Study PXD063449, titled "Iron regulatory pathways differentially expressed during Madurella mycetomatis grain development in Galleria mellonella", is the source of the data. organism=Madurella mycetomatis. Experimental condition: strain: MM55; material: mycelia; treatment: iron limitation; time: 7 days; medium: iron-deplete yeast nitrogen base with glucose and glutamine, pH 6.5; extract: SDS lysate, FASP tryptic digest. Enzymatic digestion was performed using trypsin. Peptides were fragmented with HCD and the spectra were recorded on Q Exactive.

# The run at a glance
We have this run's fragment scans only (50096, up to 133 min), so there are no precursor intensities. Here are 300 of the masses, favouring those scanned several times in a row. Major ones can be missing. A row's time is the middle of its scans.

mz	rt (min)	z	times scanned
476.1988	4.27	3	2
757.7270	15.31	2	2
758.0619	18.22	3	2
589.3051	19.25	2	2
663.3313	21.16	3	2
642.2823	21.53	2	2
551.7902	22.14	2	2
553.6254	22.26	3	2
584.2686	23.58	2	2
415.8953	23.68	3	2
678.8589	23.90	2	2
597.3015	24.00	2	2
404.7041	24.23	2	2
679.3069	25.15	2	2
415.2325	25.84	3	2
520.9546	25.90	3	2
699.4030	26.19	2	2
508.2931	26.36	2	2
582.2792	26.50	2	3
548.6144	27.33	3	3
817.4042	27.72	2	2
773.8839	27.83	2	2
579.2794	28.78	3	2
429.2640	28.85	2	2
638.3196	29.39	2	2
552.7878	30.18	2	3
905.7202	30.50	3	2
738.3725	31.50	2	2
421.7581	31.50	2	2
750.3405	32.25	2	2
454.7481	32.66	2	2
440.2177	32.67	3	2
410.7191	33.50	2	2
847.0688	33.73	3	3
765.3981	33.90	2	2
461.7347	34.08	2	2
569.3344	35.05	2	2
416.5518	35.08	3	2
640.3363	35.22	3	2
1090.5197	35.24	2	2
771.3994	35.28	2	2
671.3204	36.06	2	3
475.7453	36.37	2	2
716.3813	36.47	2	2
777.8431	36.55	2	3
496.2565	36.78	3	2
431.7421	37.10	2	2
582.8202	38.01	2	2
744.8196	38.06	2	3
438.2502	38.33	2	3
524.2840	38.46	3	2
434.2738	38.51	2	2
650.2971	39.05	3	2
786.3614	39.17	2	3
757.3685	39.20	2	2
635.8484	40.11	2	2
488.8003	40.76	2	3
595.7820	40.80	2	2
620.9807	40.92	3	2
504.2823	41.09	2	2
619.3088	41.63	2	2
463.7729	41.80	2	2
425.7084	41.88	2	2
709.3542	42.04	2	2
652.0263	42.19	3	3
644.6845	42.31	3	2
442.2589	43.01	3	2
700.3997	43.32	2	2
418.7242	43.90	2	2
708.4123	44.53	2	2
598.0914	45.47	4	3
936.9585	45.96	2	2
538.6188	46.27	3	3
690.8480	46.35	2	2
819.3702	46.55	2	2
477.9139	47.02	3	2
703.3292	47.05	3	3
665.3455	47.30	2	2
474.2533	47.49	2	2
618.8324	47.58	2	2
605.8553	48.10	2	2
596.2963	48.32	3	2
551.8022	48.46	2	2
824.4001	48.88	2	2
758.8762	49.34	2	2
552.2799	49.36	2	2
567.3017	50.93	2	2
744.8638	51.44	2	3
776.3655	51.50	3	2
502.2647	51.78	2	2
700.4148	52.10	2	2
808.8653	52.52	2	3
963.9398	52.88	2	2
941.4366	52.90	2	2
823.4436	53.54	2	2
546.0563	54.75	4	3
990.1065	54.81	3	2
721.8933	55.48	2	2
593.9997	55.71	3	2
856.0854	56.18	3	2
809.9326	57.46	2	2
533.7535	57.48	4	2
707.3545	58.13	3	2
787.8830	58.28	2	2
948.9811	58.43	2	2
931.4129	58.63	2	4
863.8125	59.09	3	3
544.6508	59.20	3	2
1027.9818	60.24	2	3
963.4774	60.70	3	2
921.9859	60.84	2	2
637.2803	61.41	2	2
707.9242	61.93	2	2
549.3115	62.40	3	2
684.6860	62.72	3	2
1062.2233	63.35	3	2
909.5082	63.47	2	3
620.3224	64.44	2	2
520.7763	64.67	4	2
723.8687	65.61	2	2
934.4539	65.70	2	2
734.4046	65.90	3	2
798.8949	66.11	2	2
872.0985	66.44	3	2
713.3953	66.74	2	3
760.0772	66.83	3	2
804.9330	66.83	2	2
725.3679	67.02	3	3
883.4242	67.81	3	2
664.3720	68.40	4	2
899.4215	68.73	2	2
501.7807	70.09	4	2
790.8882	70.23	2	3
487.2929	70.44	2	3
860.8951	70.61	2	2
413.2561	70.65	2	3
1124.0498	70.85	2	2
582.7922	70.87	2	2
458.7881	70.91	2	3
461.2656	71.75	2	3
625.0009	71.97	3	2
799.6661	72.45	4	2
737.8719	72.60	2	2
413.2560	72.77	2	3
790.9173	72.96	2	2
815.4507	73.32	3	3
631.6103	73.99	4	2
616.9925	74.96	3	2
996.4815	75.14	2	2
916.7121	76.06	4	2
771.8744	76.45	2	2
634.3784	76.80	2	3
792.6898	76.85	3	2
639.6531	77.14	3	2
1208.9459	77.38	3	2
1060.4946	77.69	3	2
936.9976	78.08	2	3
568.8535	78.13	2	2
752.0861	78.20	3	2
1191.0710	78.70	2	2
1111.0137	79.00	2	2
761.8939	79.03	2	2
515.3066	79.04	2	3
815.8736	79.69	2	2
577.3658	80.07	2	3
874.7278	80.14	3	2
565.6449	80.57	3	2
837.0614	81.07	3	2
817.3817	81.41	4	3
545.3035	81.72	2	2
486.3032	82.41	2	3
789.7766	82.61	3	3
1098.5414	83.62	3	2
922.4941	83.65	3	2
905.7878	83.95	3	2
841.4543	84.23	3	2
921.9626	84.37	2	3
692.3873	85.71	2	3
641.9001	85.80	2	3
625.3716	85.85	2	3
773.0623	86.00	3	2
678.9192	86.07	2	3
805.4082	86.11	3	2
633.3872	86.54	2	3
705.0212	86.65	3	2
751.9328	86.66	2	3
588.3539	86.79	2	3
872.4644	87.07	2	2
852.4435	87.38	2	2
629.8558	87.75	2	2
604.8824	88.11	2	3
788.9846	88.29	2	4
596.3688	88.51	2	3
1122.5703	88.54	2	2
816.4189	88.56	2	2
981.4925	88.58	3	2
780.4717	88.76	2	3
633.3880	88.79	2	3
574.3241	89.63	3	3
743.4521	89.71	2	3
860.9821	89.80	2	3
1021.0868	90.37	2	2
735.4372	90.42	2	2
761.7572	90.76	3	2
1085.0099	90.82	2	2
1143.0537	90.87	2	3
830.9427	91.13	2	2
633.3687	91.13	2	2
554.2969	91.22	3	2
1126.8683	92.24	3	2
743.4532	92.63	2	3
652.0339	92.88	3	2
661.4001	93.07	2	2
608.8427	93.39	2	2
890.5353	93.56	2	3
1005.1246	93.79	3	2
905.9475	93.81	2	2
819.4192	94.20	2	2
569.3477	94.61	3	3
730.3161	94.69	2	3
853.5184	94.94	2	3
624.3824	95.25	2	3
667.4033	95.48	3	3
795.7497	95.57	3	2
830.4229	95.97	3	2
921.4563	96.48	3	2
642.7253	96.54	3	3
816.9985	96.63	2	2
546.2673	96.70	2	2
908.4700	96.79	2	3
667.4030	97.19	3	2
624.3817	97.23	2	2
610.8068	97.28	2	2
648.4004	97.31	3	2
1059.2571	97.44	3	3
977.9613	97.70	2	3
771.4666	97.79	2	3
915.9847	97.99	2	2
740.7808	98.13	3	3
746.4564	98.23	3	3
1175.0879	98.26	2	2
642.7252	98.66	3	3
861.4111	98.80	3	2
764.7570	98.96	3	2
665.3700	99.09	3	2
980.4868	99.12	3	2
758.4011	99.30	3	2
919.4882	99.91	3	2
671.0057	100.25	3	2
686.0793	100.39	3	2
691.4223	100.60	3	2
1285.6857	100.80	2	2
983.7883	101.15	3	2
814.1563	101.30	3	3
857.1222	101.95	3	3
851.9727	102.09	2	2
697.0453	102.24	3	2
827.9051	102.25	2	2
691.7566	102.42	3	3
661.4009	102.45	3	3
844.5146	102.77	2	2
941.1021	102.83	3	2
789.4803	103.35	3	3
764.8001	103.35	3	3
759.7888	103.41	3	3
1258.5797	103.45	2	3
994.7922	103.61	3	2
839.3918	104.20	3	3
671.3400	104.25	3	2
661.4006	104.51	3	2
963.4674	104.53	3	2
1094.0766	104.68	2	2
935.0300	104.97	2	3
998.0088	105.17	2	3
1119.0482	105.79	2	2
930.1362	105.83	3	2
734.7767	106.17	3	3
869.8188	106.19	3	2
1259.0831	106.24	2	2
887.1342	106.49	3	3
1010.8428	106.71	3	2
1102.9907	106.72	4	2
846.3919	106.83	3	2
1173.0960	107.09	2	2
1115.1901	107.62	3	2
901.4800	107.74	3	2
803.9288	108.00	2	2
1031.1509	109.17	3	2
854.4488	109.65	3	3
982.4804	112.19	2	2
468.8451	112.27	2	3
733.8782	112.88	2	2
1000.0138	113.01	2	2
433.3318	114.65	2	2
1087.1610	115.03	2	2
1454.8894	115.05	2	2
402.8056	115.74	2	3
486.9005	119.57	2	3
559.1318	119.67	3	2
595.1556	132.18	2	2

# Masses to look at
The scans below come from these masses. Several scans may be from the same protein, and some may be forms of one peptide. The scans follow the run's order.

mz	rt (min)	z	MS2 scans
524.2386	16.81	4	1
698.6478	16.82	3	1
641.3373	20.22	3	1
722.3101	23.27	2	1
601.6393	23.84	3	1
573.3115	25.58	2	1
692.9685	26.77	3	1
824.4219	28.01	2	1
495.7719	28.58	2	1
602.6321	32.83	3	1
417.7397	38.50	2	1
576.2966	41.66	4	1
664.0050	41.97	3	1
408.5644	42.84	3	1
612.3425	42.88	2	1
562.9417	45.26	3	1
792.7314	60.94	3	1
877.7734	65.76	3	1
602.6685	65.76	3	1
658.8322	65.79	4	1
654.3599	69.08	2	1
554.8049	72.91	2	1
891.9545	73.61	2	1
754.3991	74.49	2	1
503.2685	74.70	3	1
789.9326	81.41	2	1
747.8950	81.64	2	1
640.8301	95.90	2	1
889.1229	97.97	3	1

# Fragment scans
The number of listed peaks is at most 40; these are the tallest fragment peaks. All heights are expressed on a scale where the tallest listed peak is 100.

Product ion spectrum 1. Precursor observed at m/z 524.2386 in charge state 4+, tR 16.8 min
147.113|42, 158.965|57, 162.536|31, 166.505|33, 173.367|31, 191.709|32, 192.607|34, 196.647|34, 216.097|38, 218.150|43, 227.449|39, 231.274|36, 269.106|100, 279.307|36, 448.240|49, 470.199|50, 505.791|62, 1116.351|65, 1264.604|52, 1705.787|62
Annotation:
147.113  y1 +K
218.150  y2 +A
448.240  y4 +TE
216.097  b2 +SQ
ID: SQMHAHEQDRAEPETEAK
ID confidence: weak, 60%
Other candidates: none in contention
Protein: Processing of GAS1 and ALP protein 2 (MMYC01_209766, A0A175VRE6), if the peptide is right

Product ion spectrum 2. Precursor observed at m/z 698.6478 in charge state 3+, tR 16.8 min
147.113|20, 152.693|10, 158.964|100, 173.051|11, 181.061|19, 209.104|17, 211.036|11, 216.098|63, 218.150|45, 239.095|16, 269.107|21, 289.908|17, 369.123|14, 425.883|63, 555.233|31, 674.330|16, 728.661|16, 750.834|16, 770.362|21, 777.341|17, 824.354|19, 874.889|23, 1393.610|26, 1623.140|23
Annotation:
147.113  y1 +K
218.150  y2 +A
674.330  y6
770.362  y13++
216.098  b2 +SQ
555.233  b5 +MHA
ID: SQMHAHEQDRAEPETEAK
ID confidence: strong, 90%
Other candidates: none in contention
Protein: Processing of GAS1 and ALP protein 2 (MMYC01_209766, A0A175VRE6)

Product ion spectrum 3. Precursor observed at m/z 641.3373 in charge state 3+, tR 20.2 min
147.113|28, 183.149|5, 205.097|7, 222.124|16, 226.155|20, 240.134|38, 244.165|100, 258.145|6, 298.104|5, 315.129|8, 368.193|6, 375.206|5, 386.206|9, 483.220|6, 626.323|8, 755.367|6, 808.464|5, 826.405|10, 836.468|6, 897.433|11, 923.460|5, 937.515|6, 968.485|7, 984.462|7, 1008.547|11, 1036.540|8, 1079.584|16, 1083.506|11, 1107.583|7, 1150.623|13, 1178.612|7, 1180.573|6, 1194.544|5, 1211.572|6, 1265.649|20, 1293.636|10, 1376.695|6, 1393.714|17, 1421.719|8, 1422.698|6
Annotation:
147.113  y1 +K
244.165  y2 +P
258.145  b2 +EK
386.206  b3 +Q
226.155  y2-H2O
240.134  b2-H2O
368.193  b3-H2O
483.220  b4-H2O
315.129  QDA internal
ID: EKQDAAAETARPAEPIPK
ID confidence: weak, 60%
Other candidates: none in contention
Protein: Mitochondrial intermembrane space import and assembly protein 40 (MMYC01_210486, A0A175VNZ7), if the peptide is right

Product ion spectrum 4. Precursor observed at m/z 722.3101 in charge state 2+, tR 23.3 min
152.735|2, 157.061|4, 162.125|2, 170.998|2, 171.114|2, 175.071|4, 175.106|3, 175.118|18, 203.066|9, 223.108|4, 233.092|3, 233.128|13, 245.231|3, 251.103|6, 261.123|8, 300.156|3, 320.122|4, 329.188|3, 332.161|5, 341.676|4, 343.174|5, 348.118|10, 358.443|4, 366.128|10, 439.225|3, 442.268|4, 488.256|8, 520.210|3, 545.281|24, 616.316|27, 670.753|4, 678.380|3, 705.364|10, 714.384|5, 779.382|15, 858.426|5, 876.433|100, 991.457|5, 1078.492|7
Annotation:
175.118  y1 +R
488.256  y6
545.281  y7 +G
616.316  y8 +A
779.382  y9 +Y
876.433  y10 +P
991.457  y11 +D
1078.492  y12 +S
203.066  b2 +SD
366.128  b3 +Y
343.174  y4-NH3
348.118  b3-H2O
175.071  a2
223.108  YS-CO internal
233.092  YS-H2O internal
233.128  PY-CO internal
251.103  YS internal
261.123  PY internal
332.161  PYA internal
ID: SDYSDPYAGGAGGAR
ID confidence: very strong, 99%
Other candidates: none in contention
Protein: MARVEL domain-containing protein (MMYC01_205593, A0A175W413)

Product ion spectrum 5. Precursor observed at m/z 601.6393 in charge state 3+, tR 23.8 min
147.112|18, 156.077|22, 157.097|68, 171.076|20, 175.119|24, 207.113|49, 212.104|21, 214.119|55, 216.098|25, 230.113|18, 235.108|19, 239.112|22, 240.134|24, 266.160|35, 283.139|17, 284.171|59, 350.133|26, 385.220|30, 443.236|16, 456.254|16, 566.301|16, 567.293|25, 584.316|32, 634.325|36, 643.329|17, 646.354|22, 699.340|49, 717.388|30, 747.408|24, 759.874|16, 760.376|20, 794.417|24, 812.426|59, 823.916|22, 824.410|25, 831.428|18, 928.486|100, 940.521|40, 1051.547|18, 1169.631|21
Annotation:
147.112  y1 +K
284.171  y2 +H
385.220  y3 +T
456.254  y4 +A
584.316  y5 +Q
699.340  y6 +D
812.426  y7 +L
940.521  y8 +K
1169.631  y10 +TQ
759.874  y13++ +SFD
823.916  y15++ +GA
157.097  b2 +GV
214.119  b3 +G
760.376  b15++
266.160  y2-H2O
566.301  y5-H2O
567.293  y5-NH3
794.417  y7-H2O
1051.547  y9-NH3
634.325  y11-NH3++
207.113  SF-CO internal
212.104  TQ-H2O internal
216.098  GAS internal
230.113  TQ internal
235.108  SF internal
239.112  TH internal
350.133  SFD internal
ID: GVGASFDTQKLDQATHK
ID confidence: very strong, 99%
Other candidates: none in contention
Protein: Mitochondrial outer membrane protein porin (MMYC01_203159, A0A175VWW7)

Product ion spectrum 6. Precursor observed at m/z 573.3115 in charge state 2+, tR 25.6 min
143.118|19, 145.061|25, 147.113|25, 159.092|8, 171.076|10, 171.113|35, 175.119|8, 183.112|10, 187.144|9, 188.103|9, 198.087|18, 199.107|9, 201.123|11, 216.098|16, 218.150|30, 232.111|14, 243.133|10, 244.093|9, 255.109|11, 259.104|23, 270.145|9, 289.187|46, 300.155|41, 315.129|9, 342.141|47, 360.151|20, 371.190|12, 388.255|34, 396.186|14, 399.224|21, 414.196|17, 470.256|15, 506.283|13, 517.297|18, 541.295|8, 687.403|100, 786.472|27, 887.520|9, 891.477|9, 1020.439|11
Annotation:
147.113  y1 +K
218.150  y2 +A
289.187  y3 +A
388.255  y4 +V
517.297  y5 +E
687.403  y7 +GL
786.472  y8 +V
887.520  y9 +T
145.061  b2 +SG
259.104  b3 +N
360.151  b4 +T
201.123  y2-NH3
342.141  b4-H2O
143.118  GL-CO internal
171.113  GL internal
188.103  NT-CO internal
198.087  NT-H2O internal
216.098  NT internal
243.133  LE internal
300.155  GLE internal
371.190  EVAA internal
399.224  VGLE internal
ID: SGNTVGLEVAAK
ID confidence: very strong, 99%
Other candidates: none in contention
Protein: Mitochondrial outer membrane protein porin (MMYC01_203159, A0A175VWW7)

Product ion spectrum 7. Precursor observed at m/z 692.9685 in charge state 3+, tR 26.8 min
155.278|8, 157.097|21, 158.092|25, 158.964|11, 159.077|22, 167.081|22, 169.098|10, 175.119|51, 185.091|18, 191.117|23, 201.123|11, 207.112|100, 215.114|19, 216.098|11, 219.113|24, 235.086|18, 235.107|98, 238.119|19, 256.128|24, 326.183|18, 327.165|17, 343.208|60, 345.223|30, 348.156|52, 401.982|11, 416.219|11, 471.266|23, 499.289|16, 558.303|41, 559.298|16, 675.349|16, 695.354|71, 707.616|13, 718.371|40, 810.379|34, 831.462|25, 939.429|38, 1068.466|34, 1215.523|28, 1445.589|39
Annotation:
175.119  y1 +R
343.208  y3 +PA
471.266  y4 +Q
558.303  y5 +S
695.354  y6 +H
810.379  y7 +D
939.429  y8 +E
1068.466  y9 +E
1445.589  y12 +DDF
235.107  b2 +YA
158.092  y1-NH3
326.183  y3-NH3
207.112  a2
157.097  PS-CO internal
159.077  SA internal
167.081  PS-H2O internal
169.098  AP internal
185.091  PS internal
216.098  SQ internal
238.119  APS-H2O internal
256.128  APS internal
327.165  AAPS internal
ID: YAAPSAADDFEEDHSQPAR
ID confidence: very strong, 99%
Other candidates: none in contention
Protein: MARVEL domain-containing protein (MMYC01_205593, A0A175W413)

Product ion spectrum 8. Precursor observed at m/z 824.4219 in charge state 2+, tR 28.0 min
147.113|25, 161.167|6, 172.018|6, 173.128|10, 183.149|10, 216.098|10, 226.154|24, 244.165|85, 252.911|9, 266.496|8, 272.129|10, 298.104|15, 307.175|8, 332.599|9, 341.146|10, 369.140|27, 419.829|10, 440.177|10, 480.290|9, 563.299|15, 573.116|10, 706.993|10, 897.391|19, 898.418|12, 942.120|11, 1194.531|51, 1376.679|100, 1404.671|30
Annotation:
147.113  y1 +K
244.165  y2 +P
298.104  b3 +(-17.03)-QDA
369.140  b4 +A
440.177  b5 +A
1194.531  b12
1404.671  b14 +PI
226.154  y2-H2O
341.146  a4
1376.679  a14
ID: (-17.03)-QDAAAETARPAEPIPK
ID confidence: strong, 90%
Other candidates: none in contention
Protein: Mitochondrial intermembrane space import and assembly protein 40 (MMYC01_210486, A0A175VNZ7)

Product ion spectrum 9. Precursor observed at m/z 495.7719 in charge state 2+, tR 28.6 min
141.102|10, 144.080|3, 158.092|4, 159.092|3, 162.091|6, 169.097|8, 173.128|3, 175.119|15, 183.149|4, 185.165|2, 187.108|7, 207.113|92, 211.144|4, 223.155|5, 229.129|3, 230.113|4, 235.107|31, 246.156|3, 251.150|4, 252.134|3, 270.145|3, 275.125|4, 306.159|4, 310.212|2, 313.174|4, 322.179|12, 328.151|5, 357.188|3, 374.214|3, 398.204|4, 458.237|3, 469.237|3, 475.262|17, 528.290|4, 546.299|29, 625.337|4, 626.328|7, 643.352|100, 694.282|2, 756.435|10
Annotation:
175.119  y1 +R
246.156  y2 +A
374.214  y3 +Q
475.262  y4 +T
546.299  y5 +A
643.352  y6 +P
322.179  y6++
756.435  y7 +L
235.107  b2 +SF
158.092  y1-NH3
229.129  y2-NH3
357.188  y3-NH3
458.237  y4-NH3
528.290  y5-H2O
625.337  y6-H2O
626.328  y6-NH3
313.174  y6-H2O++
207.113  a2
141.102  PA-CO internal
169.097  PA internal
183.149  LP-CO internal
211.144  LP internal
230.113  TQ internal
252.134  PAT-H2O internal
270.145  PAT internal
398.204  PATQ internal
469.237  PATQA internal
ID: SFLPATQAR
ID confidence: very strong, 99%
Other candidates: none in contention
Protein: Mitochondrial outer membrane protein porin (MMYC01_203159, A0A175VWW7)

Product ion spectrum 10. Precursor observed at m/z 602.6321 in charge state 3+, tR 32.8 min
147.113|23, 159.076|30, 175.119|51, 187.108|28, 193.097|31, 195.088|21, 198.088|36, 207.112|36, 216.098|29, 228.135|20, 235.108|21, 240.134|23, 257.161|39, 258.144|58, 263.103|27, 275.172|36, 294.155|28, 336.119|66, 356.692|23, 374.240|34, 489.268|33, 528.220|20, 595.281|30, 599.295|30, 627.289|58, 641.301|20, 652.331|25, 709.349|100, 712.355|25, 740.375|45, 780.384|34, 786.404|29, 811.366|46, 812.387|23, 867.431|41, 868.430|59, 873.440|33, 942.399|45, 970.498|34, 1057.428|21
Annotation:
147.113  y1 +K
275.172  y2 +Q
374.240  y3 +V
489.268  y4 +D
652.331  y5 +Y
709.349  y6 +G
780.384  y7 +A
867.431  y8 +S
294.155  b3 +VGH
627.289  b6 +EGF
740.375  b7 +L
868.430  b9 +AG
257.161  y2-H2O
258.144  y2-NH3
599.295  a6
159.076  AS internal
195.088  GH internal
198.088  GAS-H2O internal
216.098  GAS internal
228.135  VQ internal
336.119  GYD internal
ID: VGHEGFLAGASAGYDVQK
ID confidence: very strong, 99%
Other candidates: none in contention
Protein: Mitochondrial outer membrane protein porin (MMYC01_203159, A0A175VWW7)

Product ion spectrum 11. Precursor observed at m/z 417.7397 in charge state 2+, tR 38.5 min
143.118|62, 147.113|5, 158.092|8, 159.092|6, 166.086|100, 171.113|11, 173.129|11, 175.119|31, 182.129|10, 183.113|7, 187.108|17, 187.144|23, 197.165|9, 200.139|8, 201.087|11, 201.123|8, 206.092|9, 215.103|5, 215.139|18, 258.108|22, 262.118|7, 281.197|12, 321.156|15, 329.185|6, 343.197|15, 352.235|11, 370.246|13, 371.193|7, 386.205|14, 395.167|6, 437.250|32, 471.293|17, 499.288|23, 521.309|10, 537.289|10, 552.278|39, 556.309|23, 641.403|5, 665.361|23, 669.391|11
Annotation:
166.086  y1 +F
171.113  b2 +GL
370.246  b4 +KA
499.288  b5 +E
556.309  b6 +G
669.391  b7 +I
281.197  b3-H2O
352.235  b4-H2O
143.118  a2
471.293  a5
641.403  a7
258.108  AEG internal
371.193  AEGI internal
386.205  KAEG internal
ID: GLKAEGIF
ID confidence: very strong, 98%
Other candidates: none in contention
Protein: Mitochondrial outer membrane protein porin (MMYC01_203159, A0A175VWW7)

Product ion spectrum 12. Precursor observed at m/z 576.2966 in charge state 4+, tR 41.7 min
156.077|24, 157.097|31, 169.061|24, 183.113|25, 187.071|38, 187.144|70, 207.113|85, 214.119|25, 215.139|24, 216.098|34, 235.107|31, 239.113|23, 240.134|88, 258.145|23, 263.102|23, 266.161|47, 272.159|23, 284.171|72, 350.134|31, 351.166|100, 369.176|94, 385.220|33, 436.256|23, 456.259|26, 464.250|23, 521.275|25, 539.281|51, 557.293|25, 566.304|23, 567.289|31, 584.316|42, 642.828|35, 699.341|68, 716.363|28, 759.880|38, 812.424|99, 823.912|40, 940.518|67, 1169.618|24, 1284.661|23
Relative to scan 5, this peptide measures about 499.26 Da heavier. Shared peaks include that scan's y4, y5, y6, y7, y8, y10, y13++ and y15++.
Annotation:
284.171  y2 +HK
385.220  y3 +T
456.259  y4 +A
584.316  y5 +Q
699.341  y6 +D
812.424  y7 +L
940.518  y8 +K
1169.618  y10 +TQ
1284.661  y11 +D
642.828  y11++
716.363  y12++ +F
759.880  y13++ +S
823.912  y15++ +GA
187.071  b2 +EG
557.293  b6
266.161  y2-H2O
566.304  y5-H2O
567.289  y5-NH3
169.061  b2-H2O
369.176  b4-H2O
539.281  b6-H2O
258.145  a3
157.097  GV internal
187.144  TL-CO internal
207.113  SF-CO internal
214.119  GVG internal
215.139  TL internal
216.098  GAS internal
235.107  SF internal
239.113  TH internal
263.102  FD internal
272.159  TLG internal
350.134  SFD internal
ID: EGVTLGVGASFDTQKLDQATHK
ID confidence: very strong, 99%
Other candidates: none in contention
Protein: Mitochondrial outer membrane protein porin (MMYC01_203159, A0A175VWW7)

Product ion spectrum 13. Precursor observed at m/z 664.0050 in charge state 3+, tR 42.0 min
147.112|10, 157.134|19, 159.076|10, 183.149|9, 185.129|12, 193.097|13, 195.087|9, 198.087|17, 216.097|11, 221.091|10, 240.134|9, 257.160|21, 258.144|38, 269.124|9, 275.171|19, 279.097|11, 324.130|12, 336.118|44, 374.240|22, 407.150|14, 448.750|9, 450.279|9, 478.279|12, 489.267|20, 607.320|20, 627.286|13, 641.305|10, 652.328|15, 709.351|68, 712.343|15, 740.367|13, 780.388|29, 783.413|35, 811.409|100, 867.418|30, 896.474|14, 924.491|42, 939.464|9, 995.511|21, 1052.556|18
Compared with scan 10, the neutral mass is about 184.12 Da heavier. Recurring here: scan 10's y1, y2, y3, y4, y5, y6, y7 and y8. Moved by the same mass: scan 10's b3 to 478.279 (b5 here), b6 to 811.409 (b8 here), b7 to 924.491 (b9 here), b9 to 1052.556 (b11 here).
Annotation:
147.112  y1 +K
275.171  y2 +Q
374.240  y3 +V
489.267  y4 +D
652.328  y5 +Y
709.351  y6 +G
780.388  y7 +A
867.418  y8 +S
185.129  b2 +AL
478.279  b5 +VGH
607.320  b6 +E
811.409  b8 +GF
924.491  b9 +L
1052.556  b11 +AG
257.160  y2-H2O
258.144  y2-NH3
157.134  a2
450.279  a5
783.413  a8
159.076  AS internal
193.097  GY-CO internal
195.087  GH internal
198.087  GAS-H2O internal
216.097  GAS internal
221.091  GY internal
279.097  YD internal
324.130  GHE internal
336.118  GYD internal
ID: ALVGHEGFLAGASAGYDVQK
ID confidence: very strong, 99%
Other candidates: none in contention
Protein: Mitochondrial outer membrane protein porin (MMYC01_203159, A0A175VWW7)

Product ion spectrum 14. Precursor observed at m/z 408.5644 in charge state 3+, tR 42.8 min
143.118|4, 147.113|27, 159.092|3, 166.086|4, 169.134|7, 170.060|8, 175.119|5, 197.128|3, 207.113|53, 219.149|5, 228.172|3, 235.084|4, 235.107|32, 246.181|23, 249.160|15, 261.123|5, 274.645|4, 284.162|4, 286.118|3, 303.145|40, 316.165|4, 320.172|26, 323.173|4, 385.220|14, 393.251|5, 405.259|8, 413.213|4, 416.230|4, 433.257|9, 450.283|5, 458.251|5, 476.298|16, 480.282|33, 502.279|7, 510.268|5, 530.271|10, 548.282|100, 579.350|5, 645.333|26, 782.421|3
Annotation:
147.113  y1 +K
246.181  y2 +V
393.251  y3 +F
197.128  y3++
480.282  y4 +S
579.350  y5 +V
320.172  b2 +YR
433.257  b3 +L
548.282  b4 +D
274.645  b4++
645.333  b5 +P
323.173  b5++
228.172  y2-H2O
303.145  b2-NH3
530.271  b4-H2O
405.259  a3
207.113  SF-CO internal
235.107  SF internal
284.162  PVS internal
385.220  RLD internal
ID: YRLDPVSFVK
ID confidence: very strong, 99%
Other candidates: none in contention
Protein: Mitochondrial outer membrane protein porin (MMYC01_203159, A0A175VWW7)

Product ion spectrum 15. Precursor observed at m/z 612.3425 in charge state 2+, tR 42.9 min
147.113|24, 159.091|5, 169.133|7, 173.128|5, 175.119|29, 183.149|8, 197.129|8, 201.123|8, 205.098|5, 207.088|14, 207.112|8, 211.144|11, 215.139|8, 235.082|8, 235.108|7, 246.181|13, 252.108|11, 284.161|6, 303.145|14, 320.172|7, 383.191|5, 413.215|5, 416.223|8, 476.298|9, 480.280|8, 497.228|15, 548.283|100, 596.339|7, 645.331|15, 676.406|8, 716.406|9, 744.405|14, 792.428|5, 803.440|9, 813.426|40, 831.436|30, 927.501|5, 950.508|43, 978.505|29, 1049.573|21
The same neutral mass as scan 14, in a different charge state and at about the same time. The peaks in common include that scan's b2, b4, b5, y1, y2 and y4.
Annotation:
147.113  y1 +K
246.181  y2 +V
480.280  y4 +SF
676.406  y6 +PV
320.172  b2 +YR
548.283  b4 +LD
645.331  b5 +P
744.405  b6 +V
831.436  b7 +S
416.223  b7++
978.505  b8 +F
303.145  b2-NH3
813.426  b7-H2O
716.406  a6
803.440  a7
950.508  a8
169.133  PV-CO internal
197.129  PV internal
207.112  SF-CO internal
235.108  SF internal
284.161  PVS internal
ID: YRLDPVSFVK
ID confidence: very strong, 99%
Other candidates: none in contention
Protein: Mitochondrial outer membrane protein porin (MMYC01_203159, A0A175VWW7)

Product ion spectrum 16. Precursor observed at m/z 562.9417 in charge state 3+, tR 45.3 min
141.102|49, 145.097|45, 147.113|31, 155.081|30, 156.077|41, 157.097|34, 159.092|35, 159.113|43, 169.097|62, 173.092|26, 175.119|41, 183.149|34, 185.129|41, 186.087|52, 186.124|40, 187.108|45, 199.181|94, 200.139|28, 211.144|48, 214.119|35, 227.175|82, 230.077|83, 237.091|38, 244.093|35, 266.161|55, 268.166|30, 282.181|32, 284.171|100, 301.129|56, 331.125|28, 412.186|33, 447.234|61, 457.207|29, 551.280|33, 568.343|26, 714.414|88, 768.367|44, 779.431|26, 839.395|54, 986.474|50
Annotation:
147.113  y1 +K
284.171  y2 +H
447.234  y3 +Y
768.367  y6 +ASY
986.474  y8 +FA
173.092  b2 +AT
266.161  y2-H2O
155.081  b2-H2O
145.097  a2
331.125  TDN internal
ID: ATDNLSVFAASYYHK
ID confidence: very strong, 99%
Other candidates: none in contention
Protein: Mitochondrial outer membrane protein porin (MMYC01_203159, A0A175VWW7)

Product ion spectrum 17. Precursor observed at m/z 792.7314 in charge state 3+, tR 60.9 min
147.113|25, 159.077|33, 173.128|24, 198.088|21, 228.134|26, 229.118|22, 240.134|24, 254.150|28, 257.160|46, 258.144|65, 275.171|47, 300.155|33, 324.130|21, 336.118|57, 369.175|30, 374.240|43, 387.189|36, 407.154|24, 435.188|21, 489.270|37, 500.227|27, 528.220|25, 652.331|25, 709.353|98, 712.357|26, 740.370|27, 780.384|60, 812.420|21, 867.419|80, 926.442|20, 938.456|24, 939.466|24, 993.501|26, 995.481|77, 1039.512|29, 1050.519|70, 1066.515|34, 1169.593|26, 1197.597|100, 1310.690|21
Against scan 13, this peptide measures about 386.18 Da heavier. Recurring here: that scan's y1, y2, y3, y4, y5, y6, y7 and y8. Shifted by that mass: that scan's b6 to 993.501 (b10 here), b8 to 1197.597 (b12 here), b9 to 1310.690 (b13 here).
Annotation:
147.113  y1 +K
275.171  y2 +Q
374.240  y3 +V
489.270  y4 +D
652.331  y5 +Y
709.353  y6 +G
780.384  y7 +A
867.419  y8 +S
938.456  y9 +A
995.481  y10 +G
1066.515  y11 +A
159.077  b2 +AS
387.189  b4 +ID
993.501  b10
1050.519  b11 +G
1197.597  b12 +F
1310.690  b13 +L
257.160  y2-H2O
258.144  y2-NH3
254.150  b3-H2O
369.175  b4-H2O
1169.593  a12
228.134  VQ internal
229.118  ID internal
300.155  IDA internal
324.130  GHE internal
336.118  GYD internal
407.154  AGYD internal
435.188  GYDV internal
939.466  y9 isotope
ID: ASIDALVGHEGFLAGASAGYDVQK
ID confidence: very strong, 99%
Other candidates: none in contention
Protein: Mitochondrial outer membrane protein porin (MMYC01_203159, A0A175VWW7)

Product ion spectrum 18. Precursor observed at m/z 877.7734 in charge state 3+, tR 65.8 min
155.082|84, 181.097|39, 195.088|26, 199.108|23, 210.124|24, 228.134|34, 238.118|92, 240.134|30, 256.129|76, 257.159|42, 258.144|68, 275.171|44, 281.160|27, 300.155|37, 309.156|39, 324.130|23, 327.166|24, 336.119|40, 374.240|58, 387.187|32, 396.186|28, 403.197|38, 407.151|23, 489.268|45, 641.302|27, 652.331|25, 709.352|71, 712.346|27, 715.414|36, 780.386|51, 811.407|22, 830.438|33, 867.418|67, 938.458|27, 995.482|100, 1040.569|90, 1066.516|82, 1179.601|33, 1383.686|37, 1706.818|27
Relative to scan 17, the neutral mass is about 255.13 Da heavier. The peaks in common include that scan's y4, y5, y6, y7, y8, y9, y10 and y11.
Annotation:
275.171  y2 +QK
374.240  y3 +V
489.268  y4 +D
652.331  y5 +Y
709.352  y6 +G
780.386  y7 +A
867.418  y8 +S
938.458  y9 +A
995.482  y10 +G
1066.516  y11 +A
1179.601  y12 +L
1383.686  y14 +GF
1706.818  y17 +GHE
155.082  b2 +GP
256.129  b3 +T
327.166  b4 +A
257.159  y2-H2O
258.144  y2-NH3
238.118  b3-H2O
309.156  b4-H2O
396.186  b5-H2O
228.134  a3
181.097  PT-H2O internal
195.088  GH internal
199.108  PT internal
300.155  IDA internal
324.130  GHE internal
336.119  GYD internal
387.187  ASID internal
ID: GPTASIDALVGHEGFLAGASAGYDVQK
ID confidence: very strong, 99%
Other candidates: none in contention
Protein: Mitochondrial outer membrane protein porin (MMYC01_203159, A0A175VWW7)

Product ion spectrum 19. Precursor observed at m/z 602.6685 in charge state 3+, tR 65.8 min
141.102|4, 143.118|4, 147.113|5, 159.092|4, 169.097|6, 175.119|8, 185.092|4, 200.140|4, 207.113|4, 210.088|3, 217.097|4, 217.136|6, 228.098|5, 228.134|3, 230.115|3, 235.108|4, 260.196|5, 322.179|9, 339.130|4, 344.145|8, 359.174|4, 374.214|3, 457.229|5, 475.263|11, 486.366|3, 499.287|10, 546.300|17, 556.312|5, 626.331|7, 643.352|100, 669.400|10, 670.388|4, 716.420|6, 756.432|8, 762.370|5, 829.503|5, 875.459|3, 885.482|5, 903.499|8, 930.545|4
Compared with scan 9, this peptide measures about 815.45 Da heavier. Recurring here: scan 9's y1, y3, y4, y5, y6, y6++ and y7.
Annotation:
175.119  y1 +R
374.214  y3 +QA
475.263  y4 +T
546.300  y5 +A
643.352  y6 +P
322.179  y6++
756.432  y7 +L
499.287  b5
556.312  b6 +G
669.400  b7 +I
903.499  b9 +FS
626.331  y6-NH3
141.102  b3-H2O++
885.482  b9-H2O
143.118  a2
169.097  PA internal
200.140  KA internal
207.113  FS-CO internal
217.097  FS-H2O internal
230.115  TQ internal
235.108  FS internal
ID: GLKAEGIFSFLPATQAR
ID confidence: very strong, 99%
Other candidates: none in contention
Protein: Mitochondrial outer membrane protein porin (MMYC01_203159, A0A175VWW7)

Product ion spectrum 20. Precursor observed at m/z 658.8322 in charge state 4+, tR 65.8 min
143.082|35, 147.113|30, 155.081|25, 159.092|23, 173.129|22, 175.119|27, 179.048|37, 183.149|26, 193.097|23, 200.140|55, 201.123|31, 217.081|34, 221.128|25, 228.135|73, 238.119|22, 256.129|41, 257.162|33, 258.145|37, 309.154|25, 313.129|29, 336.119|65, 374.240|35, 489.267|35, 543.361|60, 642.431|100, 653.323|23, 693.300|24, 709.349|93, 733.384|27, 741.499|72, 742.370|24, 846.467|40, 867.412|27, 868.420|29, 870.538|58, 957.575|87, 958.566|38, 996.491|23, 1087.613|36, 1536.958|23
Annotation:
147.113  y1 +K
374.240  y3 +VQ
489.267  y4 +D
709.349  y6 +GY
867.412  y8 +SA
155.081  b2 +GP
256.129  b3 +T
653.323  b14++
257.162  y2-H2O
258.145  y2-NH3
238.119  b3-H2O
309.154  b4-H2O
228.135  a3
336.119  GYD internal
868.420  y8 isotope
ID: GPTASIDALVGHEGFLAGASAGYDVQK as its M+1 isotope
ID confidence: strong, 90%
Other candidates: none in contention
Protein: Mitochondrial outer membrane protein porin (MMYC01_203159, A0A175VWW7)

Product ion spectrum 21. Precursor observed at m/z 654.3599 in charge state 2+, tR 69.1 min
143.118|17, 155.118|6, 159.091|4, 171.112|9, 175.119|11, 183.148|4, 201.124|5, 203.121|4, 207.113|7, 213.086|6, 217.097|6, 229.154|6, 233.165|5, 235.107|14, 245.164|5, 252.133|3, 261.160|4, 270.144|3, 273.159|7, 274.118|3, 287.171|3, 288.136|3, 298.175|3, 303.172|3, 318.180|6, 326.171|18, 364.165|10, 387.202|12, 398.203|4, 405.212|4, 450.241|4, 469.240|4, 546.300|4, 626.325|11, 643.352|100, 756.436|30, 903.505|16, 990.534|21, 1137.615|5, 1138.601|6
Against scan 9, this peptide measures about 317.18 Da heavier. Shared peaks include scan 9's y1, y5, y6 and y7.
Annotation:
175.119  y1 +R
546.300  y5
643.352  y6 +P
756.436  y7 +L
903.505  y8 +F
990.534  y9 +S
1137.615  y10 +F
171.112  b2 +GI
318.180  b3 +F
405.212  b4 +S
626.325  y6-NH3
387.202  b4-H2O
143.118  a2
207.113  FS-CO internal
217.097  FS-H2O internal
233.165  IF-CO internal
235.107  FS internal
252.133  PAT-H2O internal
261.160  IF internal
270.144  PAT internal
398.203  PATQ internal
469.240  PATQA internal
ID: GIFSFLPATQAR
ID confidence: very strong, 99%
Other candidates: none in contention
Protein: Mitochondrial outer membrane protein porin (MMYC01_203159, A0A175VWW7)

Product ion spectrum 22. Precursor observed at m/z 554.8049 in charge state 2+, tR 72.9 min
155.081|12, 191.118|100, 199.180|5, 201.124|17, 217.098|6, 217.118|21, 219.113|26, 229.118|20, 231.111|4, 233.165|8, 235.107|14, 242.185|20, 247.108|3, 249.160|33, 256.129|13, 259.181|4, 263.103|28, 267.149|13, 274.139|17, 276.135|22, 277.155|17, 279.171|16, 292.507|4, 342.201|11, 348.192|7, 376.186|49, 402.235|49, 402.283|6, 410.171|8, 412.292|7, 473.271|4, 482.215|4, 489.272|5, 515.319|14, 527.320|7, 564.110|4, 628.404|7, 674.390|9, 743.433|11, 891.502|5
Annotation:
217.118  y2 +PT
274.139  y3 +G
402.235  y4 +K
515.319  y5 +L
628.404  y6 +L
743.433  y7 +D
219.113  b2 +AF
256.129  y3-H2O
249.160  y5-H2O++
191.118  a2
155.081  GP internal
201.124  DL-CO internal
229.118  DL internal
235.107  FD-CO internal
242.185  LK internal
263.103  FD internal
342.201  DLL internal
376.186  FDL internal
410.171  FFD internal
412.292  LLKG internal
489.272  FDLL internal
ID: AFFDLLKGPT
ID confidence: very strong, 99%
Other candidates: none in contention
Protein: Mitochondrial outer membrane protein porin (MMYC01_203159, A0A175VWW7)

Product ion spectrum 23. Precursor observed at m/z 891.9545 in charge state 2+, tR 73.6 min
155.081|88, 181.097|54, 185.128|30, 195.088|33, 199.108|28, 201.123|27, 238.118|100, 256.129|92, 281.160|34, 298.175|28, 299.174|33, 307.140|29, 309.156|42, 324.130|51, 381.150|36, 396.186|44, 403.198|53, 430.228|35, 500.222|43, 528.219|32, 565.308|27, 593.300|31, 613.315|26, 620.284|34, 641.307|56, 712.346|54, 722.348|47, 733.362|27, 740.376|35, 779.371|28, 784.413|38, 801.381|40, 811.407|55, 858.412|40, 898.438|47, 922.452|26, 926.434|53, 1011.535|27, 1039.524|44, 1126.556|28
Compared with scan 18, the neutral mass is about 848.40 Da lighter. Shared peaks include that scan's b2 and b3. Moved by the same mass: scan 18's y17 to 858.412 (y9 here).
Annotation:
801.381  y8
858.412  y9 +G
155.081  b2 +GP
256.129  b3 +T
238.118  b3-H2O
309.156  b4-H2O
396.186  b5-H2O
324.130  GHE internal
381.150  GHEG internal
ID: GPTASIDALVGHEGFLAGA
ID confidence: weak, 60%
Other candidates: none in contention
Protein: Mitochondrial outer membrane protein porin (MMYC01_203159, A0A175VWW7), if the peptide is right

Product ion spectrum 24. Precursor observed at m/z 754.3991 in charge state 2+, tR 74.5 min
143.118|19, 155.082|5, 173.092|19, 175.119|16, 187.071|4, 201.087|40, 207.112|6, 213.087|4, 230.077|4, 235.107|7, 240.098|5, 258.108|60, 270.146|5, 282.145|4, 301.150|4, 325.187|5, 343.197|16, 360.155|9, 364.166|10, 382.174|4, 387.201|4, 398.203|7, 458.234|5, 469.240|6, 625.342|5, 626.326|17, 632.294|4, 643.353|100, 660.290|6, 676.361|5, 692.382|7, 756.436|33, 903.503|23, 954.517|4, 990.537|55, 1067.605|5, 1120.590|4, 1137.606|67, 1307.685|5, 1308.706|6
Compared with scan 21, this peptide measures about 200.08 Da heavier. Shared peaks include that scan's y1, y6, y7, y8, y9 and y10.
Annotation:
175.119  y1 +R
643.353  y6
756.436  y7 +L
903.503  y8 +F
990.537  y9 +S
1137.606  y10 +F
201.087  b2 +AE
258.108  b3 +G
458.234  y4-NH3
625.342  y6-H2O
626.326  y6-NH3
240.098  b3-H2O
173.092  a2
187.071  EG internal
207.112  FS-CO internal
235.107  FS internal
270.146  PAT internal
301.150  ATQ internal
364.166  FSF-H2O internal
382.174  FSF internal
398.203  PATQ internal
469.240  PATQA internal
ID: AEGIFSFLPATQAR
ID confidence: very strong, 99%
Other candidates: none in contention
Protein: Mitochondrial outer membrane protein porin (MMYC01_203159, A0A175VWW7)

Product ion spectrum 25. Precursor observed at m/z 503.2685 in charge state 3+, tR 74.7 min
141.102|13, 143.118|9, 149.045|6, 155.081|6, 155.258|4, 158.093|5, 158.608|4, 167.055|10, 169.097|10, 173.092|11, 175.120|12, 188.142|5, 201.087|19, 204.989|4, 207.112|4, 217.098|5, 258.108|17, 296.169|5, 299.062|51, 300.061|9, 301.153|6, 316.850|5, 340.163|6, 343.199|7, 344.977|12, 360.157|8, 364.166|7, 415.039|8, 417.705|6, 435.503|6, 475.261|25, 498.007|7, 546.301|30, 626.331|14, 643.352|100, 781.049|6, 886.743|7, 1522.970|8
Same neutral mass as scan 24, at another charge and at about the same time. Shared peaks include that scan's b2, b3, y1 and y6.
Annotation:
175.120  y1 +R
475.261  y4 +TQA
546.301  y5 +A
643.352  y6 +P
201.087  b2 +AE
258.108  b3 +G
158.093  y1-NH3
626.331  y6-NH3
173.092  a2
141.102  PA-CO internal
169.097  PA internal
301.153  ATQ internal
ID: AEGIFSFLPATQAR
ID confidence: strong, 90%
Other candidates: none in contention
Protein: Mitochondrial outer membrane protein porin (MMYC01_203159, A0A175VWW7)

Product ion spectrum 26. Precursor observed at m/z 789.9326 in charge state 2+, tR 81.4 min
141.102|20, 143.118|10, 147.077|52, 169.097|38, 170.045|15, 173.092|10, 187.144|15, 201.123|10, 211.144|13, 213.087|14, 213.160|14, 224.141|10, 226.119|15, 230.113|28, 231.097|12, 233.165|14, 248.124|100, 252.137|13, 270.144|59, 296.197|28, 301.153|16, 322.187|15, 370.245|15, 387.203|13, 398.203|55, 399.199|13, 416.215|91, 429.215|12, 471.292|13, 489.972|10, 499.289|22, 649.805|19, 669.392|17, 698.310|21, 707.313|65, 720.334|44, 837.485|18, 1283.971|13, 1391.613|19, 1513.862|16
Against scan 19, this peptide measures about 227.13 Da lighter. The peaks in common include scan 19's b5 and b7. Moved by the same mass: scan 19's y3 to 147.077 (y1 here), y4 to 248.124 (y2 here), y6 to 416.215 (y4 here).
Annotation:
147.077  y1 +Q
248.124  y2 +T
416.215  y4 +PA
370.245  b4
499.289  b5 +E
669.392  b7 +GI
230.113  y2-H2O
231.097  y2-NH3
301.153  y3-H2O
398.203  y4-H2O
143.118  a2
471.292  a5
141.102  PA-CO internal
169.097  PA internal
173.092  AT internal
211.144  LP internal
252.137  PAT-H2O internal
270.144  PAT internal
ID: GLKAEGIFSFLPATQ
ID confidence: strong, 90%
Other candidates: none in contention
Protein: Mitochondrial outer membrane protein porin (MMYC01_203159, A0A175VWW7)

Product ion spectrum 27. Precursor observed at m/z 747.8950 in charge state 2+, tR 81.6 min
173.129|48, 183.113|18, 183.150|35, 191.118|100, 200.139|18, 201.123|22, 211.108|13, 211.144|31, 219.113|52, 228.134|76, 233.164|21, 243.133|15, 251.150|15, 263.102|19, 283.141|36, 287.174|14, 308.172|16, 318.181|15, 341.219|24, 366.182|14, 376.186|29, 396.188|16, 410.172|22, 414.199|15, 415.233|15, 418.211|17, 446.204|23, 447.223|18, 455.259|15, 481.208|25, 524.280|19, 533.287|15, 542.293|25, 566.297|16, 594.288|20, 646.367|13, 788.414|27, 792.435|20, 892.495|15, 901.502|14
Relative to scan 22, the neutral mass is about 386.18 Da heavier. The peaks in common include scan 22's b2. Moved by the same mass: scan 22's y4 to 788.414 (y8 here), y5 to 901.502 (y9 here).
Annotation:
788.414  y8
901.502  y9 +L
219.113  b2 +AF
366.182  b3 +F
481.208  b4 +D
594.288  b5 +L
892.495  b8 +LKG
191.118  a2
566.297  a5
376.186  FDL internal
410.172  FFD internal
ID: AFFDLLKGPTASID
ID confidence: strong, 85%
Other candidates: none in contention
Protein: Mitochondrial outer membrane protein porin (MMYC01_203159, A0A175VWW7)

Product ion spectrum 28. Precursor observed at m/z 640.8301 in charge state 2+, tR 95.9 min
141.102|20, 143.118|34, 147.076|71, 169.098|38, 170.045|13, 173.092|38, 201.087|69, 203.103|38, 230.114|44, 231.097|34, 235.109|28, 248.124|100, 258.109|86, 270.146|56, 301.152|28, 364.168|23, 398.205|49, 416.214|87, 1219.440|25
Compared with scan 24, the neutral mass is about 227.14 Da lighter. The peaks in common include that scan's b2 and b3. Shifted by that mass: scan 24's y6 to 416.214 (y4 here).
Annotation:
147.076  y1 +Q
248.124  y2 +T
416.214  y4 +PA
201.087  b2 +AE
258.109  b3 +G
231.097  y2-NH3
301.152  y3-H2O
398.205  y4-H2O
173.092  a2
230.114  a3
141.102  PA-CO internal
169.098  PA internal
235.109  FS internal
270.146  PAT internal
ID: AEGIFSFLPATQ
ID confidence: strong, 90%
Other candidates: none in contention
Protein: Mitochondrial outer membrane protein porin (MMYC01_203159, A0A175VWW7)

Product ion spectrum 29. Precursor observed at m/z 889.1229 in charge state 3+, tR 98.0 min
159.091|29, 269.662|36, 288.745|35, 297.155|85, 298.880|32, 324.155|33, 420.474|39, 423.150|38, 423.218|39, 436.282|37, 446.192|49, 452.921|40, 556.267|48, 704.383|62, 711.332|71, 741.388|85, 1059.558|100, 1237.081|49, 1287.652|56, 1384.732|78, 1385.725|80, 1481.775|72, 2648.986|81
Annotation: none
ID: not identified

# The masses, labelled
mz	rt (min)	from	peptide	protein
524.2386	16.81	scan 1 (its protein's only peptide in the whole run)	SQMHAHEQDRAEPETEAK (uncertain)	Processing of GAS1 and ALP protein 2 (A0A175VRE6), if the peptide is right (rests on one peptide)
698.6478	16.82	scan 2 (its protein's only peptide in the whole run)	SQMHAHEQDRAEPETEAK	Processing of GAS1 and ALP protein 2 (A0A175VRE6) (rests on one peptide)
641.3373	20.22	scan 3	EKQDAAAETARPAEPIPK (uncertain)	Mitochondrial intermembrane space import and assembly protein 40 (A0A175VNZ7), if the peptide is right
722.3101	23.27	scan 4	SDYSDPYAGGAGGAR	MARVEL domain-containing protein (A0A175W413)
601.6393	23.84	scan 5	GVGASFDTQKLDQATHK	Mitochondrial outer membrane protein porin (A0A175VWW7)
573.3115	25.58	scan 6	SGNTVGLEVAAK	Mitochondrial outer membrane protein porin (A0A175VWW7)
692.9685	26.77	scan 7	YAAPSAADDFEEDHSQPAR	MARVEL domain-containing protein (A0A175W413)
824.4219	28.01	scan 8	(-17.03)-QDAAAETARPAEPIPK	Mitochondrial intermembrane space import and assembly protein 40 (A0A175VNZ7)
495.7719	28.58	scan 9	SFLPATQAR	Mitochondrial outer membrane protein porin (A0A175VWW7)
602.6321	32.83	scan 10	VGHEGFLAGASAGYDVQK	Mitochondrial outer membrane protein porin (A0A175VWW7)
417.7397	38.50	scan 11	GLKAEGIF	Mitochondrial outer membrane protein porin (A0A175VWW7)
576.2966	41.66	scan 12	EGVTLGVGASFDTQKLDQATHK	Mitochondrial outer membrane protein porin (A0A175VWW7)
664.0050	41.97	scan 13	ALVGHEGFLAGASAGYDVQK	Mitochondrial outer membrane protein porin (A0A175VWW7)
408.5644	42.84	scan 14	YRLDPVSFVK	Mitochondrial outer membrane protein porin (A0A175VWW7)
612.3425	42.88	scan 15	YRLDPVSFVK	Mitochondrial outer membrane protein porin (A0A175VWW7)
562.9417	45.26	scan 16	ATDNLSVFAASYYHK	Mitochondrial outer membrane protein porin (A0A175VWW7)
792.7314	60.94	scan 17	ASIDALVGHEGFLAGASAGYDVQK	Mitochondrial outer membrane protein porin (A0A175VWW7)
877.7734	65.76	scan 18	GPTASIDALVGHEGFLAGASAGYDVQK	Mitochondrial outer membrane protein porin (A0A175VWW7)
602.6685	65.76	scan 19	GLKAEGIFSFLPATQAR	Mitochondrial outer membrane protein porin (A0A175VWW7)
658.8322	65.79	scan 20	GPTASIDALVGHEGFLAGASAGYDVQK as its M+1 isotope	Mitochondrial outer membrane protein porin (A0A175VWW7)
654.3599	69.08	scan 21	GIFSFLPATQAR	Mitochondrial outer membrane protein porin (A0A175VWW7)
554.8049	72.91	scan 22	AFFDLLKGPT	Mitochondrial outer membrane protein porin (A0A175VWW7)
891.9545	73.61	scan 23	GPTASIDALVGHEGFLAGA (uncertain)	Mitochondrial outer membrane protein porin (A0A175VWW7), if the peptide is right
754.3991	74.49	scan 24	AEGIFSFLPATQAR	Mitochondrial outer membrane protein porin (A0A175VWW7)
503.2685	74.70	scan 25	AEGIFSFLPATQAR	Mitochondrial outer membrane protein porin (A0A175VWW7)
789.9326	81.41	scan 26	GLKAEGIFSFLPATQ	Mitochondrial outer membrane protein porin (A0A175VWW7)
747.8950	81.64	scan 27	AFFDLLKGPTASID	Mitochondrial outer membrane protein porin (A0A175VWW7)
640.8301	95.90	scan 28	AEGIFSFLPATQ	Mitochondrial outer membrane protein porin (A0A175VWW7)
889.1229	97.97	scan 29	no label	-

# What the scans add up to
- Scans 4 and 7: 2 peptides of MARVEL domain-containing protein (MMYC01_205593, A0A175W413). These scans cover residues 232-246 and 284-302 of its 313 residues.
- Scans 5, 6, 9, 10, 11, 12, 13, 14, 15, 16, 17, 18, 19, 20, 21, 22, 24, 25, 26, 27 and 28: 18 peptides of Mitochondrial outer membrane protein porin (MMYC01_203159, A0A175VWW7). These scans cover residues 93-109, 126-159, 182-196, 213-234 and 253-274 of its 283 residues. Scan 23 may belong here too.